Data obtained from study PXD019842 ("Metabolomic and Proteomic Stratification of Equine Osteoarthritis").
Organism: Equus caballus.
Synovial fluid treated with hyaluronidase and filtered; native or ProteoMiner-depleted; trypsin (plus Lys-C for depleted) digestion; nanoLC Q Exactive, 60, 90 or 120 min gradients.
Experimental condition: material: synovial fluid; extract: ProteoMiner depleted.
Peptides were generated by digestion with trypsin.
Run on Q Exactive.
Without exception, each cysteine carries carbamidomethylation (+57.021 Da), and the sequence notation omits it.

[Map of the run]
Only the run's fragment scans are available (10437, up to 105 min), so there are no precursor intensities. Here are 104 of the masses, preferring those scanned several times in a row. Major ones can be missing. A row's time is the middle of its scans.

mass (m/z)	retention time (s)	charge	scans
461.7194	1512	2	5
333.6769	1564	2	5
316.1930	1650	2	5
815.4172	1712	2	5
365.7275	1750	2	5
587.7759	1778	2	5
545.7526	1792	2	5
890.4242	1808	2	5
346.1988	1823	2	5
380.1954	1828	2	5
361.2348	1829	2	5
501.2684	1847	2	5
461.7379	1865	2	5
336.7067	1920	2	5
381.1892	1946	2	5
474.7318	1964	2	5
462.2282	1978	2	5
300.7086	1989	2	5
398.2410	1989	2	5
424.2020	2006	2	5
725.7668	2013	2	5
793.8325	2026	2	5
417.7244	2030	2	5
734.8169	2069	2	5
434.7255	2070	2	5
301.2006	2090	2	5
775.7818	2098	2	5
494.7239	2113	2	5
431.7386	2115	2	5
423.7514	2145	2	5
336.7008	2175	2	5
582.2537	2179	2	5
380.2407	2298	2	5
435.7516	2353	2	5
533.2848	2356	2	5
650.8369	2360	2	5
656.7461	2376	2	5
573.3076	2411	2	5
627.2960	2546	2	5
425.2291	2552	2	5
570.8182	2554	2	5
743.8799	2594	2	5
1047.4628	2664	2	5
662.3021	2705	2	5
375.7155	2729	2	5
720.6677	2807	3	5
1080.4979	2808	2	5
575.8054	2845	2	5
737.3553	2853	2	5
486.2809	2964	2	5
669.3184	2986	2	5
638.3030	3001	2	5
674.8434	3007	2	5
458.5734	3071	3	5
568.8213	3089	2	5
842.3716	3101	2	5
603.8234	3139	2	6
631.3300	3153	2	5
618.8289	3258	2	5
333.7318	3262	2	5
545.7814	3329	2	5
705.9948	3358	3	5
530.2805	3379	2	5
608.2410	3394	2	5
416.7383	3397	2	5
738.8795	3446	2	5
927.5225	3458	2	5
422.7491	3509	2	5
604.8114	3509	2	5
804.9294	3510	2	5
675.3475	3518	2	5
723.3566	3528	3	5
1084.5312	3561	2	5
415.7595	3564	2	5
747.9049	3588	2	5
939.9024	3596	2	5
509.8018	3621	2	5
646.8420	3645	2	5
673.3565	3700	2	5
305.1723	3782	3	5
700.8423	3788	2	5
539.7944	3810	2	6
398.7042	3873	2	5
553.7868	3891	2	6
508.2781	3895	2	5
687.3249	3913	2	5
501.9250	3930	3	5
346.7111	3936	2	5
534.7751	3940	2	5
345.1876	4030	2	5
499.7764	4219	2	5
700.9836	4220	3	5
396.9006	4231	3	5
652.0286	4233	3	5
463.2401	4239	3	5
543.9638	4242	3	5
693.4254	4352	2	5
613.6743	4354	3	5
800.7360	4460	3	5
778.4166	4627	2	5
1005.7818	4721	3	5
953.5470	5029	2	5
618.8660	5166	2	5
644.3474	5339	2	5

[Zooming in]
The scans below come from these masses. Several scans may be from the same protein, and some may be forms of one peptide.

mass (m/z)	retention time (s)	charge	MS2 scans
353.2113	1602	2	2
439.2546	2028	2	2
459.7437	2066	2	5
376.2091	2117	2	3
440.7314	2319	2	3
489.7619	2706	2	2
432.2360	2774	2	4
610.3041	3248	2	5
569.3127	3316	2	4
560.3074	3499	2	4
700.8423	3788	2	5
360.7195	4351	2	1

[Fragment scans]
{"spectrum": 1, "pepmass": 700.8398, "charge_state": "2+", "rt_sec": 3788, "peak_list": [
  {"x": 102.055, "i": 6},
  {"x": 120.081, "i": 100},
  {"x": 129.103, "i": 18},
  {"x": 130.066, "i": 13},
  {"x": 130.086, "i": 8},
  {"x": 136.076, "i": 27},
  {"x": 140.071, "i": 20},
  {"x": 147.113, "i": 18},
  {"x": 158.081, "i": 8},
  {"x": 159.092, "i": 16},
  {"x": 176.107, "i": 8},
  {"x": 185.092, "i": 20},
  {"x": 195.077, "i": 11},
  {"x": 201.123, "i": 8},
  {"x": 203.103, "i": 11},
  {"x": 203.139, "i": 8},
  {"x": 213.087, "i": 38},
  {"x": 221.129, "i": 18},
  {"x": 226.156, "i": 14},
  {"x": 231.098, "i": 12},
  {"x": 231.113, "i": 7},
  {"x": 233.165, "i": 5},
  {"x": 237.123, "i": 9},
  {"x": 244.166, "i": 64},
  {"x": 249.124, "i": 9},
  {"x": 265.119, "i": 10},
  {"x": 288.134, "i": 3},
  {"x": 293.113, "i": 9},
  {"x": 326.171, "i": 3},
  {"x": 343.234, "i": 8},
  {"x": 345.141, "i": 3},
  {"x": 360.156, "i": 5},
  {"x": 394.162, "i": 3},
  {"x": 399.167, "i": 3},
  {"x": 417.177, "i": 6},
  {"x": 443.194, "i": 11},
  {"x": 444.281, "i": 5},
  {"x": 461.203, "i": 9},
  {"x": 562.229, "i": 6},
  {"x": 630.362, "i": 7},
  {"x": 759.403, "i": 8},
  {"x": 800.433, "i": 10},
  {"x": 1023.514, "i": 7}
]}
Rank 1: ETFTYEWTVPK
Conf.: 99%
Protein: Ceruloplasmin (CP, F6PQ46)
Fragment matches:
y1 +K 147.113
y2 +P 244.166
y3 +V 343.234
y4 +T 444.281
y5 +W 630.362
y6 +E 759.403
y8 +TY 1023.514
b2 +ET 231.098
y1-H2O 129.103
y1-NH3 130.086
y2-H2O 226.156
b2-H2O 213.087
b3-H2O 360.156
b4-H2O 461.203
a1 102.055
a2 203.103
internal-TV 201.123
internal-TF-CO 221.129
internal-TF-H2O 231.113
internal-TY-CO 237.123
internal-TF 249.124
internal-TY 265.119
internal-WT 288.134
internal-YE 293.113
internal-TYE 394.162
internal-EWT-H2O 399.167
internal-EWT 417.177
imm. F 120.081
imm. Y 136.076
imm. W 159.092

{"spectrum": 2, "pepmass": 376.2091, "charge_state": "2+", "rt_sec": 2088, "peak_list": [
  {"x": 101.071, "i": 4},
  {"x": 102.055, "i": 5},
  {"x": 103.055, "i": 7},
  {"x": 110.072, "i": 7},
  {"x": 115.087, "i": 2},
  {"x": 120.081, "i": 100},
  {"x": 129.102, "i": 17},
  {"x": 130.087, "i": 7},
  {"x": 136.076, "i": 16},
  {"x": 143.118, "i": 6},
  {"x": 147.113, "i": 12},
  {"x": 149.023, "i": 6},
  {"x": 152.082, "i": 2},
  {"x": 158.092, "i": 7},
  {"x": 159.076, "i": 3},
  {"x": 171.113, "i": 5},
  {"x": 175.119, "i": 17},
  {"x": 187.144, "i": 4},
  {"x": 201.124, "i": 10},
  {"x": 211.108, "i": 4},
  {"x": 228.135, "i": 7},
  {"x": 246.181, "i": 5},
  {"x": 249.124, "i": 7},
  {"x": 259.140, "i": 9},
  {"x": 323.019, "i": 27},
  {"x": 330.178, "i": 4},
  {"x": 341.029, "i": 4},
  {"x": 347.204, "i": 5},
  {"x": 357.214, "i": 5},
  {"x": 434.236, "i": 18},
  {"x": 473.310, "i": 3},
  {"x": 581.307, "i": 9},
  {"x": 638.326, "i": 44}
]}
Rank 1: IGFSATR
Conf.: 99%
Protein: Adiponectin A (C1QB, F7BUV8)
Fragment matches:
y1 +R 175.119
y3 +AT 347.204
y4 +S 434.236
y5 +F 581.307
y6 +G 638.326
b2 +IG 171.113
y1-NH3 158.092
y2-NH3 259.140
y3-NH3 330.178
a2 143.118
internal-SA 159.076
imm. F 120.081

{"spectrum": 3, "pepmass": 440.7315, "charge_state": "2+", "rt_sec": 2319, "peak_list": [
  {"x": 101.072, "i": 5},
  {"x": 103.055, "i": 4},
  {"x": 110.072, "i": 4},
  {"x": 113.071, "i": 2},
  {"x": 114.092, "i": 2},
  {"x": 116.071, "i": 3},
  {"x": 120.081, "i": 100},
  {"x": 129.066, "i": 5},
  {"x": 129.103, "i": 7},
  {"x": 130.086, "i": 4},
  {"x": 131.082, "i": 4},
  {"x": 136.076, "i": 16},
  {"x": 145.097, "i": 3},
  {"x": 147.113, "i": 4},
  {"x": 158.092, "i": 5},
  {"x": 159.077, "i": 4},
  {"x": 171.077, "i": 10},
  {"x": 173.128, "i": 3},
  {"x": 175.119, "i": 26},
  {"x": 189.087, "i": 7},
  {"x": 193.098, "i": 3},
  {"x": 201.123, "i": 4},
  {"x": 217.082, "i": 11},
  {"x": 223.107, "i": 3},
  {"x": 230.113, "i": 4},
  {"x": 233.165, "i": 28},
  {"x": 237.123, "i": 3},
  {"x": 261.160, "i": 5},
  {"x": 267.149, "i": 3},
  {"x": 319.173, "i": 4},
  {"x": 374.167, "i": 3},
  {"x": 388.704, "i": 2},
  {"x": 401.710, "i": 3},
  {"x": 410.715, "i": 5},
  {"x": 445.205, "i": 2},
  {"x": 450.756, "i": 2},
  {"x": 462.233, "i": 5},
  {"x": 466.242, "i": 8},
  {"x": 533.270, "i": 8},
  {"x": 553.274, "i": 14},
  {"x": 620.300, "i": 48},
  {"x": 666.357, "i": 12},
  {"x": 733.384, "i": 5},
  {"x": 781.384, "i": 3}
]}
Rank 1: FLSAATDR
Conf.: 99%
Protein: Complement C3 (C3, A0A9L0RG95)
Fragment matches:
y1 +R 175.119
y4 +ATD 462.233
y5 +A 533.270
y6 +S 620.300
y7 +L 733.384
b2 +FL 261.160
y1-NH3 158.092
y3-NH3 374.167
y4-NH3 445.205
y4-NH3++ 223.107
a2 233.165
internal-SA-CO 131.082
internal-SA 159.077
internal-LS-CO 173.128
internal-LS 201.123
internal-SAA 230.113
imm. F 120.081
Another precursor seems to contribute: TDLSFGSR, charge 2, m/z 441.72; its peaks: b2 217.082, y3 319.173, y4 466.242, y5 553.274, y6 666.357, y7 781.384

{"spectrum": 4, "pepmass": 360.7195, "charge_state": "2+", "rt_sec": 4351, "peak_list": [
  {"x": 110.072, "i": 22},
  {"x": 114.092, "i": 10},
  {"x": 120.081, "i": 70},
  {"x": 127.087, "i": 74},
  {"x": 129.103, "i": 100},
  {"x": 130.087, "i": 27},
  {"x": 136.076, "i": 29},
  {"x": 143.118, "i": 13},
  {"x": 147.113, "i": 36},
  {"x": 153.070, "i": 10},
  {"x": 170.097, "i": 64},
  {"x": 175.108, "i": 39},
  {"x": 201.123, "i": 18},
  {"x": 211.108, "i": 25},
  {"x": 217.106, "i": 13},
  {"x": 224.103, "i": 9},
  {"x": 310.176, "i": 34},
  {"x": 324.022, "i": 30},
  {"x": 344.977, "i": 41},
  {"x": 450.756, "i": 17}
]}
Rank 1: none found

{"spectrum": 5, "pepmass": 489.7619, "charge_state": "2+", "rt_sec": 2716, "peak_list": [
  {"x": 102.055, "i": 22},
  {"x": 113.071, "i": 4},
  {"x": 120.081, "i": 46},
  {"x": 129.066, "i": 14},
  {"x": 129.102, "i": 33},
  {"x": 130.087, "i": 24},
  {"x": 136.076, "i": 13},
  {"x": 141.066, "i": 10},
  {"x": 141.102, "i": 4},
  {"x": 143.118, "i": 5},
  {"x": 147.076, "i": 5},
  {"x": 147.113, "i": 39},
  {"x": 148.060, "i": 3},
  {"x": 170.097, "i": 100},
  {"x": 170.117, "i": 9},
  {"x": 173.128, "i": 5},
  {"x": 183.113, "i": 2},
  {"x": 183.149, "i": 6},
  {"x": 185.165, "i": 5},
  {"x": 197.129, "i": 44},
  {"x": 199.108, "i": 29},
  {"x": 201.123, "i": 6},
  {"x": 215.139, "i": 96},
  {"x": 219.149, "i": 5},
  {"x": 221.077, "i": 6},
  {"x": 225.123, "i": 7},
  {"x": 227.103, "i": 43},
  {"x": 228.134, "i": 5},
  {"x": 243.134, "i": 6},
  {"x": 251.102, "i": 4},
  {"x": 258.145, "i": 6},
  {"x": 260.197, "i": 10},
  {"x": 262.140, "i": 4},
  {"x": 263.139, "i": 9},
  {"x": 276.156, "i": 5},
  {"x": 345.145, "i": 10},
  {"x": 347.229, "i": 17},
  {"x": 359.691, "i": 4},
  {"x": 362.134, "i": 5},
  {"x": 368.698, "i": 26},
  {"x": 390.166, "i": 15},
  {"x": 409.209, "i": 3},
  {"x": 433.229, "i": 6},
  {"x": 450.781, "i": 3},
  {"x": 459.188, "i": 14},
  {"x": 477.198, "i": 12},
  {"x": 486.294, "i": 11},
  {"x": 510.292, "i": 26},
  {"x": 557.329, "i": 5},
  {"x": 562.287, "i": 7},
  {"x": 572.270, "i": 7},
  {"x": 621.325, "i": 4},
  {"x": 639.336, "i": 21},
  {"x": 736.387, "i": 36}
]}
Rank 1: ELPEYSLK
Conf.: 99%
Protein: Vitamin D-binding protein (GC, F6T0P6)
Fragment matches:
y1 +K 147.113
y2 +L 260.197
y3 +S 347.229
y4 +Y 510.292
y5 +E 639.336
y6 +P 736.387
y6++ 368.698
b2 +EL 243.134
y1-H2O 129.102
y1-NH3 130.087
y5-H2O 621.325
y6-H2O++ 359.691
b2-H2O 225.123
a1 102.055
a2 215.139
internal-SL-CO 173.128
internal-SL-H2O 183.113
internal-PE-CO 199.108
internal-SL 201.123
internal-PE 227.103
internal-YS 251.102
internal-PEY 390.166
internal-PEYS 477.198
imm. Y 136.076

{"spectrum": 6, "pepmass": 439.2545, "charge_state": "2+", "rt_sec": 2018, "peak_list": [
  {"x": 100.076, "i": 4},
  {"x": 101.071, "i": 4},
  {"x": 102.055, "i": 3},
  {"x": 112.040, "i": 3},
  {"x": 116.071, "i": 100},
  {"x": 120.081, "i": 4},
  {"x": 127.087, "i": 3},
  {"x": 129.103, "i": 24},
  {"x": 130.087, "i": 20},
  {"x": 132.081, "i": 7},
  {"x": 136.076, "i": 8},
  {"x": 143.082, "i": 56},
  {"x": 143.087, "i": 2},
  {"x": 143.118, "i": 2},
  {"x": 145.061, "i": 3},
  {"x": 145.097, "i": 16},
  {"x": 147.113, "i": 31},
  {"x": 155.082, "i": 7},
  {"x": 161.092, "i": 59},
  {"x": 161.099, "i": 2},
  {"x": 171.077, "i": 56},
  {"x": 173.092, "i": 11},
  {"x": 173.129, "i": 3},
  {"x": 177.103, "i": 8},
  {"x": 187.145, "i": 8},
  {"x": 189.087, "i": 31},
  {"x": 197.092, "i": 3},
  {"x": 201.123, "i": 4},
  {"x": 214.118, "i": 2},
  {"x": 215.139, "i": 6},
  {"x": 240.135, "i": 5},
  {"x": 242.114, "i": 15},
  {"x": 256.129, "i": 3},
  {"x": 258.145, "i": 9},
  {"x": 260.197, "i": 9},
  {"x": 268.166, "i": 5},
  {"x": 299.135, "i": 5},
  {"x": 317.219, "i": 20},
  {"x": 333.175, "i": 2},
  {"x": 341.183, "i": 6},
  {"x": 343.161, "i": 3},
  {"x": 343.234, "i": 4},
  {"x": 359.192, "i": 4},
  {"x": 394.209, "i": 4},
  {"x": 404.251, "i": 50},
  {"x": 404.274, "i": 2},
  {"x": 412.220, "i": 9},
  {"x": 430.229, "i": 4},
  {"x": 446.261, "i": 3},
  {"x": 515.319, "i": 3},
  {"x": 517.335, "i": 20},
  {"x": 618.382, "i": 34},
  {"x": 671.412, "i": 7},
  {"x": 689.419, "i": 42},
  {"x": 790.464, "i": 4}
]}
Rank 1: STATISGLK
Conf.: 99%
Protein: Fibronectin (FN1, Q28377)
Fragment matches:
y1 +K 147.113
y2 +L 260.197
y3 +G 317.219
y4 +S 404.251
y5 +I 517.335
y6 +T 618.382
y7 +A 689.419
y8 +T 790.464
b2 +ST 189.087
y1-H2O 129.103
y1-NH3 130.087
y7-H2O 671.412
b2-H2O 171.077
b3-H2O 242.114
b4-H2O 343.161
a2 161.092
internal-SG 145.061
internal-TA-CO 145.097
internal-TA-H2O 155.082
internal-TA 173.092
internal-IS-CO 173.129
internal-TI-CO 187.145
internal-IS 201.123
internal-TI 215.139
internal-ISG-H2O 240.135
internal-ISG 258.145
internal-TISG 359.192

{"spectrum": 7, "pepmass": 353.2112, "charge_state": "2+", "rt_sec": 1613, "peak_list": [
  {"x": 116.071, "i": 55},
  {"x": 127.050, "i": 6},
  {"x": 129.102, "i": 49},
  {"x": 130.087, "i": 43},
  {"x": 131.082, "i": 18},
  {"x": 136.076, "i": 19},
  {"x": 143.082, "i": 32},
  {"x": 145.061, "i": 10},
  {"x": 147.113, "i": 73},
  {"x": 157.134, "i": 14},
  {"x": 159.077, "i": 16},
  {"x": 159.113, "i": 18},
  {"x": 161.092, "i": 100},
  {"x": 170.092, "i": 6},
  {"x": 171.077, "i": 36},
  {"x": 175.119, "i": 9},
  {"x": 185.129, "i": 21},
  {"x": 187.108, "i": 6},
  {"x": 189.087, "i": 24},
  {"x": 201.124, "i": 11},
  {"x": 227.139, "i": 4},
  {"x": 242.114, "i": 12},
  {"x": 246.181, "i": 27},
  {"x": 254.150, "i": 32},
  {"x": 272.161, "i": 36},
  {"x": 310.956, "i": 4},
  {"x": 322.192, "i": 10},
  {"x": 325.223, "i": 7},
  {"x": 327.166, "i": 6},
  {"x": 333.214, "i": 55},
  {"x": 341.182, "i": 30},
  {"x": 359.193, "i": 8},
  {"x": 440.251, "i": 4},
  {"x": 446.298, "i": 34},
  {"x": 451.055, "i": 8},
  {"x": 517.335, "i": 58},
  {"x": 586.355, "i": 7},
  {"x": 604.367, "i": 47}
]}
Rank 1: TSALSVK
Conf.: 99%
Protein: Vitamin D-binding protein (GC, F6T0P6)
Fragment matches:
y1 +K 147.113
y2 +V 246.181
y3 +S 333.214
y4 +L 446.298
y5 +A 517.335
y6 +S 604.367
b2 +TS 189.087
y1-H2O 129.102
y1-NH3 130.087
y6-H2O 586.355
b2-H2O 171.077
b3-H2O 242.114
a2 161.092
internal-SA-CO 131.082
internal-AL-CO 157.134
internal-SA 159.077
internal-SV-CO 159.113
internal-AL 185.129
internal-SV 187.108
internal-LS 201.124
internal-SAL-H2O 254.150
internal-SAL 272.161
internal-SALS 359.193

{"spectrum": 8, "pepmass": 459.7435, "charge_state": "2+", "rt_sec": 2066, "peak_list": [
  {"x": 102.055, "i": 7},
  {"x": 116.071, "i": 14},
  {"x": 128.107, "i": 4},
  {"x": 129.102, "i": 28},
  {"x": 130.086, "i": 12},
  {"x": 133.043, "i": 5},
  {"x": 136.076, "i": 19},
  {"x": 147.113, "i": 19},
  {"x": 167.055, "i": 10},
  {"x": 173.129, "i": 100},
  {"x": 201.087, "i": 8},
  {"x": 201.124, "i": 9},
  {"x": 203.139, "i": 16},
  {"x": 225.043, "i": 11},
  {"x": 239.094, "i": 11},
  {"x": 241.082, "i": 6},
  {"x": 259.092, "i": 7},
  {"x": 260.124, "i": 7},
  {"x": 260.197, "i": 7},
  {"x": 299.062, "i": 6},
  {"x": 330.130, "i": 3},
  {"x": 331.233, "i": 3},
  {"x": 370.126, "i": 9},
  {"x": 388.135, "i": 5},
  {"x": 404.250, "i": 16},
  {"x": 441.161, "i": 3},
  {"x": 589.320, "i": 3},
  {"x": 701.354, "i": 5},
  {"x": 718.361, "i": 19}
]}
Rank 1: SLEEEAIK
Conf.: 99%
Protein: Alpha-2-macroglobulin (A2M, F6QAD8)
Fragment matches:
y1 +K 147.113
y2 +I 260.197
y3 +A 331.233
y5 +EE 589.320
y6 +E 718.361
b2 +SL 201.124
y1-H2O 129.102
y1-NH3 130.086
a2 173.129
internal-EA 201.087
internal-EE-H2O 241.082
internal-EE 259.092
internal-EEA 330.130
internal-EEE-H2O 370.126
internal-EEE 388.135
imm. E 102.055

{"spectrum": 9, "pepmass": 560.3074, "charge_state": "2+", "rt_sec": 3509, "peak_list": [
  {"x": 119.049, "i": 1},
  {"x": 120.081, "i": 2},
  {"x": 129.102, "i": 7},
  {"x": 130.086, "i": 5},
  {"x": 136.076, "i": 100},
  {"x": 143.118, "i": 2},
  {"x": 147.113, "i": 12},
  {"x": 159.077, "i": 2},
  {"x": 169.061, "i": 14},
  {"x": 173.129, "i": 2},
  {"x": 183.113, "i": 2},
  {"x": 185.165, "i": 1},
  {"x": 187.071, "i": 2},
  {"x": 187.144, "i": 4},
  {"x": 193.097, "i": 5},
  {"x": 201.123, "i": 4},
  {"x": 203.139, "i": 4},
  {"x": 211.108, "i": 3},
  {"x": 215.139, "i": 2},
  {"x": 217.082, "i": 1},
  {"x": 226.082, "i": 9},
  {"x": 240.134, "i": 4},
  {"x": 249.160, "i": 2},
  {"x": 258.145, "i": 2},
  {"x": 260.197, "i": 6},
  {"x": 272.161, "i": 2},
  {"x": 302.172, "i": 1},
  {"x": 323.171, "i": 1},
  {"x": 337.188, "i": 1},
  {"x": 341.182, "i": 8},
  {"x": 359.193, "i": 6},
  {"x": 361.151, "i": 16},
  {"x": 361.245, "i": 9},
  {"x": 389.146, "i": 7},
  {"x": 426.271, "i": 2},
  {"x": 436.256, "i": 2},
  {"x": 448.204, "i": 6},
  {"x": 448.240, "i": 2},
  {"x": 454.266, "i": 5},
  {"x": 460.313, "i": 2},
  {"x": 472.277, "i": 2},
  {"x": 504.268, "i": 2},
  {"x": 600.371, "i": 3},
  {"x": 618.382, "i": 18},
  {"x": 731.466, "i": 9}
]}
Rank 1: AN(-nh3)GYLGTVTIK
Conf.: 75%
Protein: Complement C3 (C3, A0A9L0RG95), if the peptide is right
Fragment matches:
y1 +K 147.113
y2 +I 260.197
y3 +T 361.245
y4 +V 460.313
y6 +GT 618.382
y7 +L 731.466
b2 +AN(-nh3) 169.061
b3 +G 226.082
b4 +Y 389.146
y1-H2O 129.102
y1-NH3 130.086
y6-H2O 600.371
a4 361.151
internal-GT 159.077
internal-TV-CO 173.129
internal-TV-H2O 183.113
internal-TI-CO 187.144
internal-TV 201.123
internal-TI 215.139
internal-GTV-H2O 240.134
internal-GTV 258.145
internal-LGT 272.161
internal-TVT 302.172
internal-GTVT 359.193
imm. Y 136.076

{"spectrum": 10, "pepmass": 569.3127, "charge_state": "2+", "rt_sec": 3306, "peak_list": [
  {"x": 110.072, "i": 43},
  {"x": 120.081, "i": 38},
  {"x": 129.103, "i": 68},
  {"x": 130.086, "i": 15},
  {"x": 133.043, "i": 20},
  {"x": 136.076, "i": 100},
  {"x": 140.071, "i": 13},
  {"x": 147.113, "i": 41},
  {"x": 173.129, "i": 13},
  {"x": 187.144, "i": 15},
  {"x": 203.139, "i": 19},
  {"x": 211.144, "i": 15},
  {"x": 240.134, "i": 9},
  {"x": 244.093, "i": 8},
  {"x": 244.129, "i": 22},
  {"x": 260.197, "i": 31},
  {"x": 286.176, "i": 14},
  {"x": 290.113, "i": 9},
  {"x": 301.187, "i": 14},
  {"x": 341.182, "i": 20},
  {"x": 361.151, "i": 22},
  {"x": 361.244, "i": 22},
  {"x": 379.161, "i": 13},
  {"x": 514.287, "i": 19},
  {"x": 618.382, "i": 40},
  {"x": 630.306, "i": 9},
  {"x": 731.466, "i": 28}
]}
Rank 1: KDVDTAFLTK
Conf.: 90%
Protein: Keratin 82 (KRT82, F7CJ64) (or a close relative)
Fragment matches:
y1 +K 147.113
y3 +LT 361.244
b2 +KD 244.129
b6 630.306
y1-H2O 129.103
y1-NH3 130.086
imm. F 120.081

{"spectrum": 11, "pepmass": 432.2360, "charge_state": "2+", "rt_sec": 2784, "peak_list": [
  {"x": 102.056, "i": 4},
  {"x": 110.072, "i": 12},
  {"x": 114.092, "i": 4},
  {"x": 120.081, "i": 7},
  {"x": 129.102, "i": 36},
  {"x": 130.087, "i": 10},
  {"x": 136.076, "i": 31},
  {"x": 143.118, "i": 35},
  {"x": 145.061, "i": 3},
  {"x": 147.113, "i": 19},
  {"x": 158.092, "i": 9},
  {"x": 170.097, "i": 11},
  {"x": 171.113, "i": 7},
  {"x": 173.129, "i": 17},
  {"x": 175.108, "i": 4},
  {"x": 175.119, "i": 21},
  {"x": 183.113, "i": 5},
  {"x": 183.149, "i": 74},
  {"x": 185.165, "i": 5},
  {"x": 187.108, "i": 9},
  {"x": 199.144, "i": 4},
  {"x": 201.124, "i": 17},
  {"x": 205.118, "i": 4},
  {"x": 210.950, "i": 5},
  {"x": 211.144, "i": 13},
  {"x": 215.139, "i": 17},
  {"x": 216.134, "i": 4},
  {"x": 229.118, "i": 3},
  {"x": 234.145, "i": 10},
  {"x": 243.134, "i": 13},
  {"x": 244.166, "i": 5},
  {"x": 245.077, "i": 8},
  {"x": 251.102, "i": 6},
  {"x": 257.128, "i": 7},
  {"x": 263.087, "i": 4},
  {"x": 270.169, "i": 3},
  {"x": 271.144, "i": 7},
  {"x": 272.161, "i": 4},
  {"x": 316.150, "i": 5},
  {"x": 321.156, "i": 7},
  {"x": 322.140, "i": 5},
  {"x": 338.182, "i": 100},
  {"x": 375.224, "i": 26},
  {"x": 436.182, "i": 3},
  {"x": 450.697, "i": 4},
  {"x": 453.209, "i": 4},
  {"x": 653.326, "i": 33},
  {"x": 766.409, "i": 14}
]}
Rank 1: PISIDYR
Conf.: 75%
Protein: Fibronectin (FN1, Q28377), if the peptide is right
Fragment matches:
y1 +R 175.119
y2 +Y 338.182
y3 +D 453.209
y5 +SI 653.326
y6 +I 766.409
b2 +PI 211.144
y1-NH3 158.092
y2-NH3 321.156
y3-NH3 436.182
a2 183.149
internal-IS-CO 173.129
internal-IS-H2O 183.113
internal-IS 201.124
internal-ID 229.118
internal-SID 316.150
imm. Y 136.076

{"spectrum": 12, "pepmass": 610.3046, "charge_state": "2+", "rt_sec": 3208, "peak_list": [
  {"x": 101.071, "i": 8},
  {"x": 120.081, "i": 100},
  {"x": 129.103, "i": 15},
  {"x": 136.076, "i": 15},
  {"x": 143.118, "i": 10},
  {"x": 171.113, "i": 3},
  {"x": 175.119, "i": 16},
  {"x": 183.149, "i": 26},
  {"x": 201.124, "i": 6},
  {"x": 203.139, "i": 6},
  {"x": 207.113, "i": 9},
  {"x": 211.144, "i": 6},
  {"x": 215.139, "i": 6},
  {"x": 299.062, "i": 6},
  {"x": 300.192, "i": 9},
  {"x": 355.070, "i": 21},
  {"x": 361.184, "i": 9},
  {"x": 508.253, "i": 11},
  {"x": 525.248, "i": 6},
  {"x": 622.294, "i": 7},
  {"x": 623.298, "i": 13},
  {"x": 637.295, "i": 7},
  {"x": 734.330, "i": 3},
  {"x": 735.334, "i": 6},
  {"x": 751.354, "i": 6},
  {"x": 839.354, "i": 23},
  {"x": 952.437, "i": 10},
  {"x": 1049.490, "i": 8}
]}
Rank 1: VAPLSDEFREG
Conf.: 99%
Protein: Apolipoprotein A-I (APOA1, A0A3Q2KK07)
Fragment matches:
y3 +REG 361.184
y4 +F 508.253
y5 +E 637.295
y7 +SD 839.354
y8 +L 952.437
y9 +P 1049.490
y9++ 525.248
b2 +VA 171.113
a2 143.118
internal-PL-CO 183.149
internal-LS 201.124
internal-PL 211.144
imm. F 120.081

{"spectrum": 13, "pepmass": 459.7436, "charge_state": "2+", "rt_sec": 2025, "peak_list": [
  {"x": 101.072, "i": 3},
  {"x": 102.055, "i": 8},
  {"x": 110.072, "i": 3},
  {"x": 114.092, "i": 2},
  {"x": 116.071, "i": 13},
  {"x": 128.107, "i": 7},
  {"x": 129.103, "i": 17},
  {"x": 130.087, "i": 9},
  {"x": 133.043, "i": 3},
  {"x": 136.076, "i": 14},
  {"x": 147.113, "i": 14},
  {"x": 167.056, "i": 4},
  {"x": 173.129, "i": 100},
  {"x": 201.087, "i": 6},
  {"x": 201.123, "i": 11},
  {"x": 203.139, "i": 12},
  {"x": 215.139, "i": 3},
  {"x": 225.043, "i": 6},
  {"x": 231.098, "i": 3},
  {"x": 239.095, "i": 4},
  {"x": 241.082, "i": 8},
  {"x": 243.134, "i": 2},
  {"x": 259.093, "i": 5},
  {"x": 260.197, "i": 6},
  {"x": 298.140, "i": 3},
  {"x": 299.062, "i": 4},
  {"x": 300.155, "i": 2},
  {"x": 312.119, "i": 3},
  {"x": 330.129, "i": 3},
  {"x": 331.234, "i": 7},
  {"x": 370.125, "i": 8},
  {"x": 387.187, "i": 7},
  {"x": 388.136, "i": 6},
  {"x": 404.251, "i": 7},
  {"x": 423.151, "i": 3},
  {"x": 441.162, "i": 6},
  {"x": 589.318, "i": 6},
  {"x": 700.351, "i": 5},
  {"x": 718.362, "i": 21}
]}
The same precursor as scan 8. The peaks in common include that scan's b2, y1, y2, y3, y5 and y6.
Rank 1: SLEEEAIK
Conf.: 99%
Protein: Alpha-2-macroglobulin (A2M, F6QAD8)
Fragment matches:
y1 +K 147.113
y2 +I 260.197
y3 +A 331.234
y5 +EE 589.318
y6 +E 718.362
b2 +SL 201.123
y1-H2O 129.103
y1-NH3 130.087
y6-H2O 700.351
a2 173.129
internal-EA 201.087
internal-LE-CO 215.139
internal-EE-CO 231.098
internal-EE-H2O 241.082
internal-LE 243.134
internal-EE 259.093
internal-EEA-H2O 312.119
internal-EEA 330.129
internal-EEE-H2O 370.125
internal-EEE 388.136
imm. E 102.055

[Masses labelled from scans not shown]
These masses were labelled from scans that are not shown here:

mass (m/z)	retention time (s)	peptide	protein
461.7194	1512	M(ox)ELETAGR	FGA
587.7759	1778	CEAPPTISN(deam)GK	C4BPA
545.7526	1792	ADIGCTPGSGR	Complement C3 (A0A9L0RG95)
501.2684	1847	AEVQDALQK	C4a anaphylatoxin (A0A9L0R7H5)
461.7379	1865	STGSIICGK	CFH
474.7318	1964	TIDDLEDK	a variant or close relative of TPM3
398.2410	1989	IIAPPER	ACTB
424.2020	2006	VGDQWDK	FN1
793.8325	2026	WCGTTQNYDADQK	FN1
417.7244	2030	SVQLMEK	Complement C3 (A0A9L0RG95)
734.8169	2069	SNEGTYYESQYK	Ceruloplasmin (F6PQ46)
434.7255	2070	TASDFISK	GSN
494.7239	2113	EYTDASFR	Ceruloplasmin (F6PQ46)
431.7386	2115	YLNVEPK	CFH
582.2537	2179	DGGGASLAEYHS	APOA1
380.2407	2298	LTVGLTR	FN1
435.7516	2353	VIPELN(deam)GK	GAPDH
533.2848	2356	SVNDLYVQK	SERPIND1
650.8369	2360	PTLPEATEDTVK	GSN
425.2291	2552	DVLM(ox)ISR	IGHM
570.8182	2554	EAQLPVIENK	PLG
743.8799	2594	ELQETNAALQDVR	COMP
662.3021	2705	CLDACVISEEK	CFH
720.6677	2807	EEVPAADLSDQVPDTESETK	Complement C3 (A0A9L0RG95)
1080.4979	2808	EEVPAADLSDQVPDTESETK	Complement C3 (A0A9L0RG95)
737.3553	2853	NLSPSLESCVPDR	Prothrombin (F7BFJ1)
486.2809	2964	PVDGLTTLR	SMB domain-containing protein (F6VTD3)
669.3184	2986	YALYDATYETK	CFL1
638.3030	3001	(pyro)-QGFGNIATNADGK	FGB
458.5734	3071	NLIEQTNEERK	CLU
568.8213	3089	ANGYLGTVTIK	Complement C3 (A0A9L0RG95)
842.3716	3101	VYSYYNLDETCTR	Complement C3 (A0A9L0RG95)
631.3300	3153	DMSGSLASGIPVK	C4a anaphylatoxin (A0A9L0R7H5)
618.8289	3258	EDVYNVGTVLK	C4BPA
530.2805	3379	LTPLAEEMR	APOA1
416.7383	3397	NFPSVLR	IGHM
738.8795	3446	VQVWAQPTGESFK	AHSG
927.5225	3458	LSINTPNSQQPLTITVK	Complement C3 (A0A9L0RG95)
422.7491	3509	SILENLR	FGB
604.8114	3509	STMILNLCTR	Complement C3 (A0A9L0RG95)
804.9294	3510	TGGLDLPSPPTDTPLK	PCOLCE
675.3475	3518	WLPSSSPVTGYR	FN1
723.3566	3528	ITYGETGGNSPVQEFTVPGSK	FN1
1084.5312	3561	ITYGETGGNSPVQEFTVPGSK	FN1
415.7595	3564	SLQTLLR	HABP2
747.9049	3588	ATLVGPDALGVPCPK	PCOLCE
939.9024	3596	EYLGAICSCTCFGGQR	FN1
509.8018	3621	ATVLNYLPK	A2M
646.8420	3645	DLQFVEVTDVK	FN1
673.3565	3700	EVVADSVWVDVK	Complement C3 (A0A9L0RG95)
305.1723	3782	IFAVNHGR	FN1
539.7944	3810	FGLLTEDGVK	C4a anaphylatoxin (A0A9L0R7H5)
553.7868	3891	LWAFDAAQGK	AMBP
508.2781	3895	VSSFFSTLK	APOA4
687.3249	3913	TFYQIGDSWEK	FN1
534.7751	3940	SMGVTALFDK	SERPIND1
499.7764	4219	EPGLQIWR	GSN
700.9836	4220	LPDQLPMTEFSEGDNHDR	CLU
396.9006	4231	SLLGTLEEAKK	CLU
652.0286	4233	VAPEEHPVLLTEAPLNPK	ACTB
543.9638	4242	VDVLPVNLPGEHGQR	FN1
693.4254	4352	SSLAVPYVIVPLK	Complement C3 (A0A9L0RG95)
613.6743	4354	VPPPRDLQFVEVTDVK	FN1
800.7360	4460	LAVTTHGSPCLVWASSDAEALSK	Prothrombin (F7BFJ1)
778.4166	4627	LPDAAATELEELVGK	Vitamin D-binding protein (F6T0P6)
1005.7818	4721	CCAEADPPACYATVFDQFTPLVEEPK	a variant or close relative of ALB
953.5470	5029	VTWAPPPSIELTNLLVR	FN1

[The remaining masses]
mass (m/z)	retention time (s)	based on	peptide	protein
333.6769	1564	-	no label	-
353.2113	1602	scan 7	TSALSVK	Vitamin D-binding protein (F6T0P6)
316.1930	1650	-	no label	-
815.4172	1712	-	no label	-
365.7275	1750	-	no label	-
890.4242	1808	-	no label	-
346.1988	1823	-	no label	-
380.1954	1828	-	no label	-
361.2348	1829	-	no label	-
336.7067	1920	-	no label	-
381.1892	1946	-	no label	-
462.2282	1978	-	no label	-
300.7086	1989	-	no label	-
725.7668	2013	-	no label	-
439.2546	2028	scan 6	STATISGLK	FN1
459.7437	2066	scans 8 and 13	SLEEEAIK	A2M
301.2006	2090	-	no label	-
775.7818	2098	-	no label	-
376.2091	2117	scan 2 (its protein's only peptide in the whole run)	IGFSATR	C1QB (rests on one peptide)
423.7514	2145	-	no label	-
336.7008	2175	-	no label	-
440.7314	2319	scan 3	FLSAATDR	Complement C3 (A0A9L0RG95)
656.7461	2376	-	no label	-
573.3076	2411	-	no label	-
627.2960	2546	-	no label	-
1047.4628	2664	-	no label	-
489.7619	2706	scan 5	ELPEYSLK	Vitamin D-binding protein (F6T0P6)
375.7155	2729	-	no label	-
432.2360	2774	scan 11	PISIDYR (uncertain)	FN1, if the peptide is right
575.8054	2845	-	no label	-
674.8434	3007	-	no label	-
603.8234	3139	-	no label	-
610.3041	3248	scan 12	VAPLSDEFREG	APOA1
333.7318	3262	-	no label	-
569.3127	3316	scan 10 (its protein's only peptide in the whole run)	KDVDTAFLTK	KRT82 (or a close relative) (rests on one peptide)
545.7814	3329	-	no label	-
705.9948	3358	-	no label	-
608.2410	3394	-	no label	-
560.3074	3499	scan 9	AN(-nh3)GYLGTVTIK (uncertain)	Complement C3 (A0A9L0RG95), if the peptide is right
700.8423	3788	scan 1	ETFTYEWTVPK	Ceruloplasmin (F6PQ46)
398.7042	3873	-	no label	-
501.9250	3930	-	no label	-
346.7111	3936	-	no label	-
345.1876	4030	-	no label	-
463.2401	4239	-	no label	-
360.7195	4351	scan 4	no label	-
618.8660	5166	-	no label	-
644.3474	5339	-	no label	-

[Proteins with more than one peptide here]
- Scans 5 and 7: 2 peptides of Vitamin D-binding protein (GC, F6T0P6). These scans cover residues 102-108 and 291-298 of its 488 residues.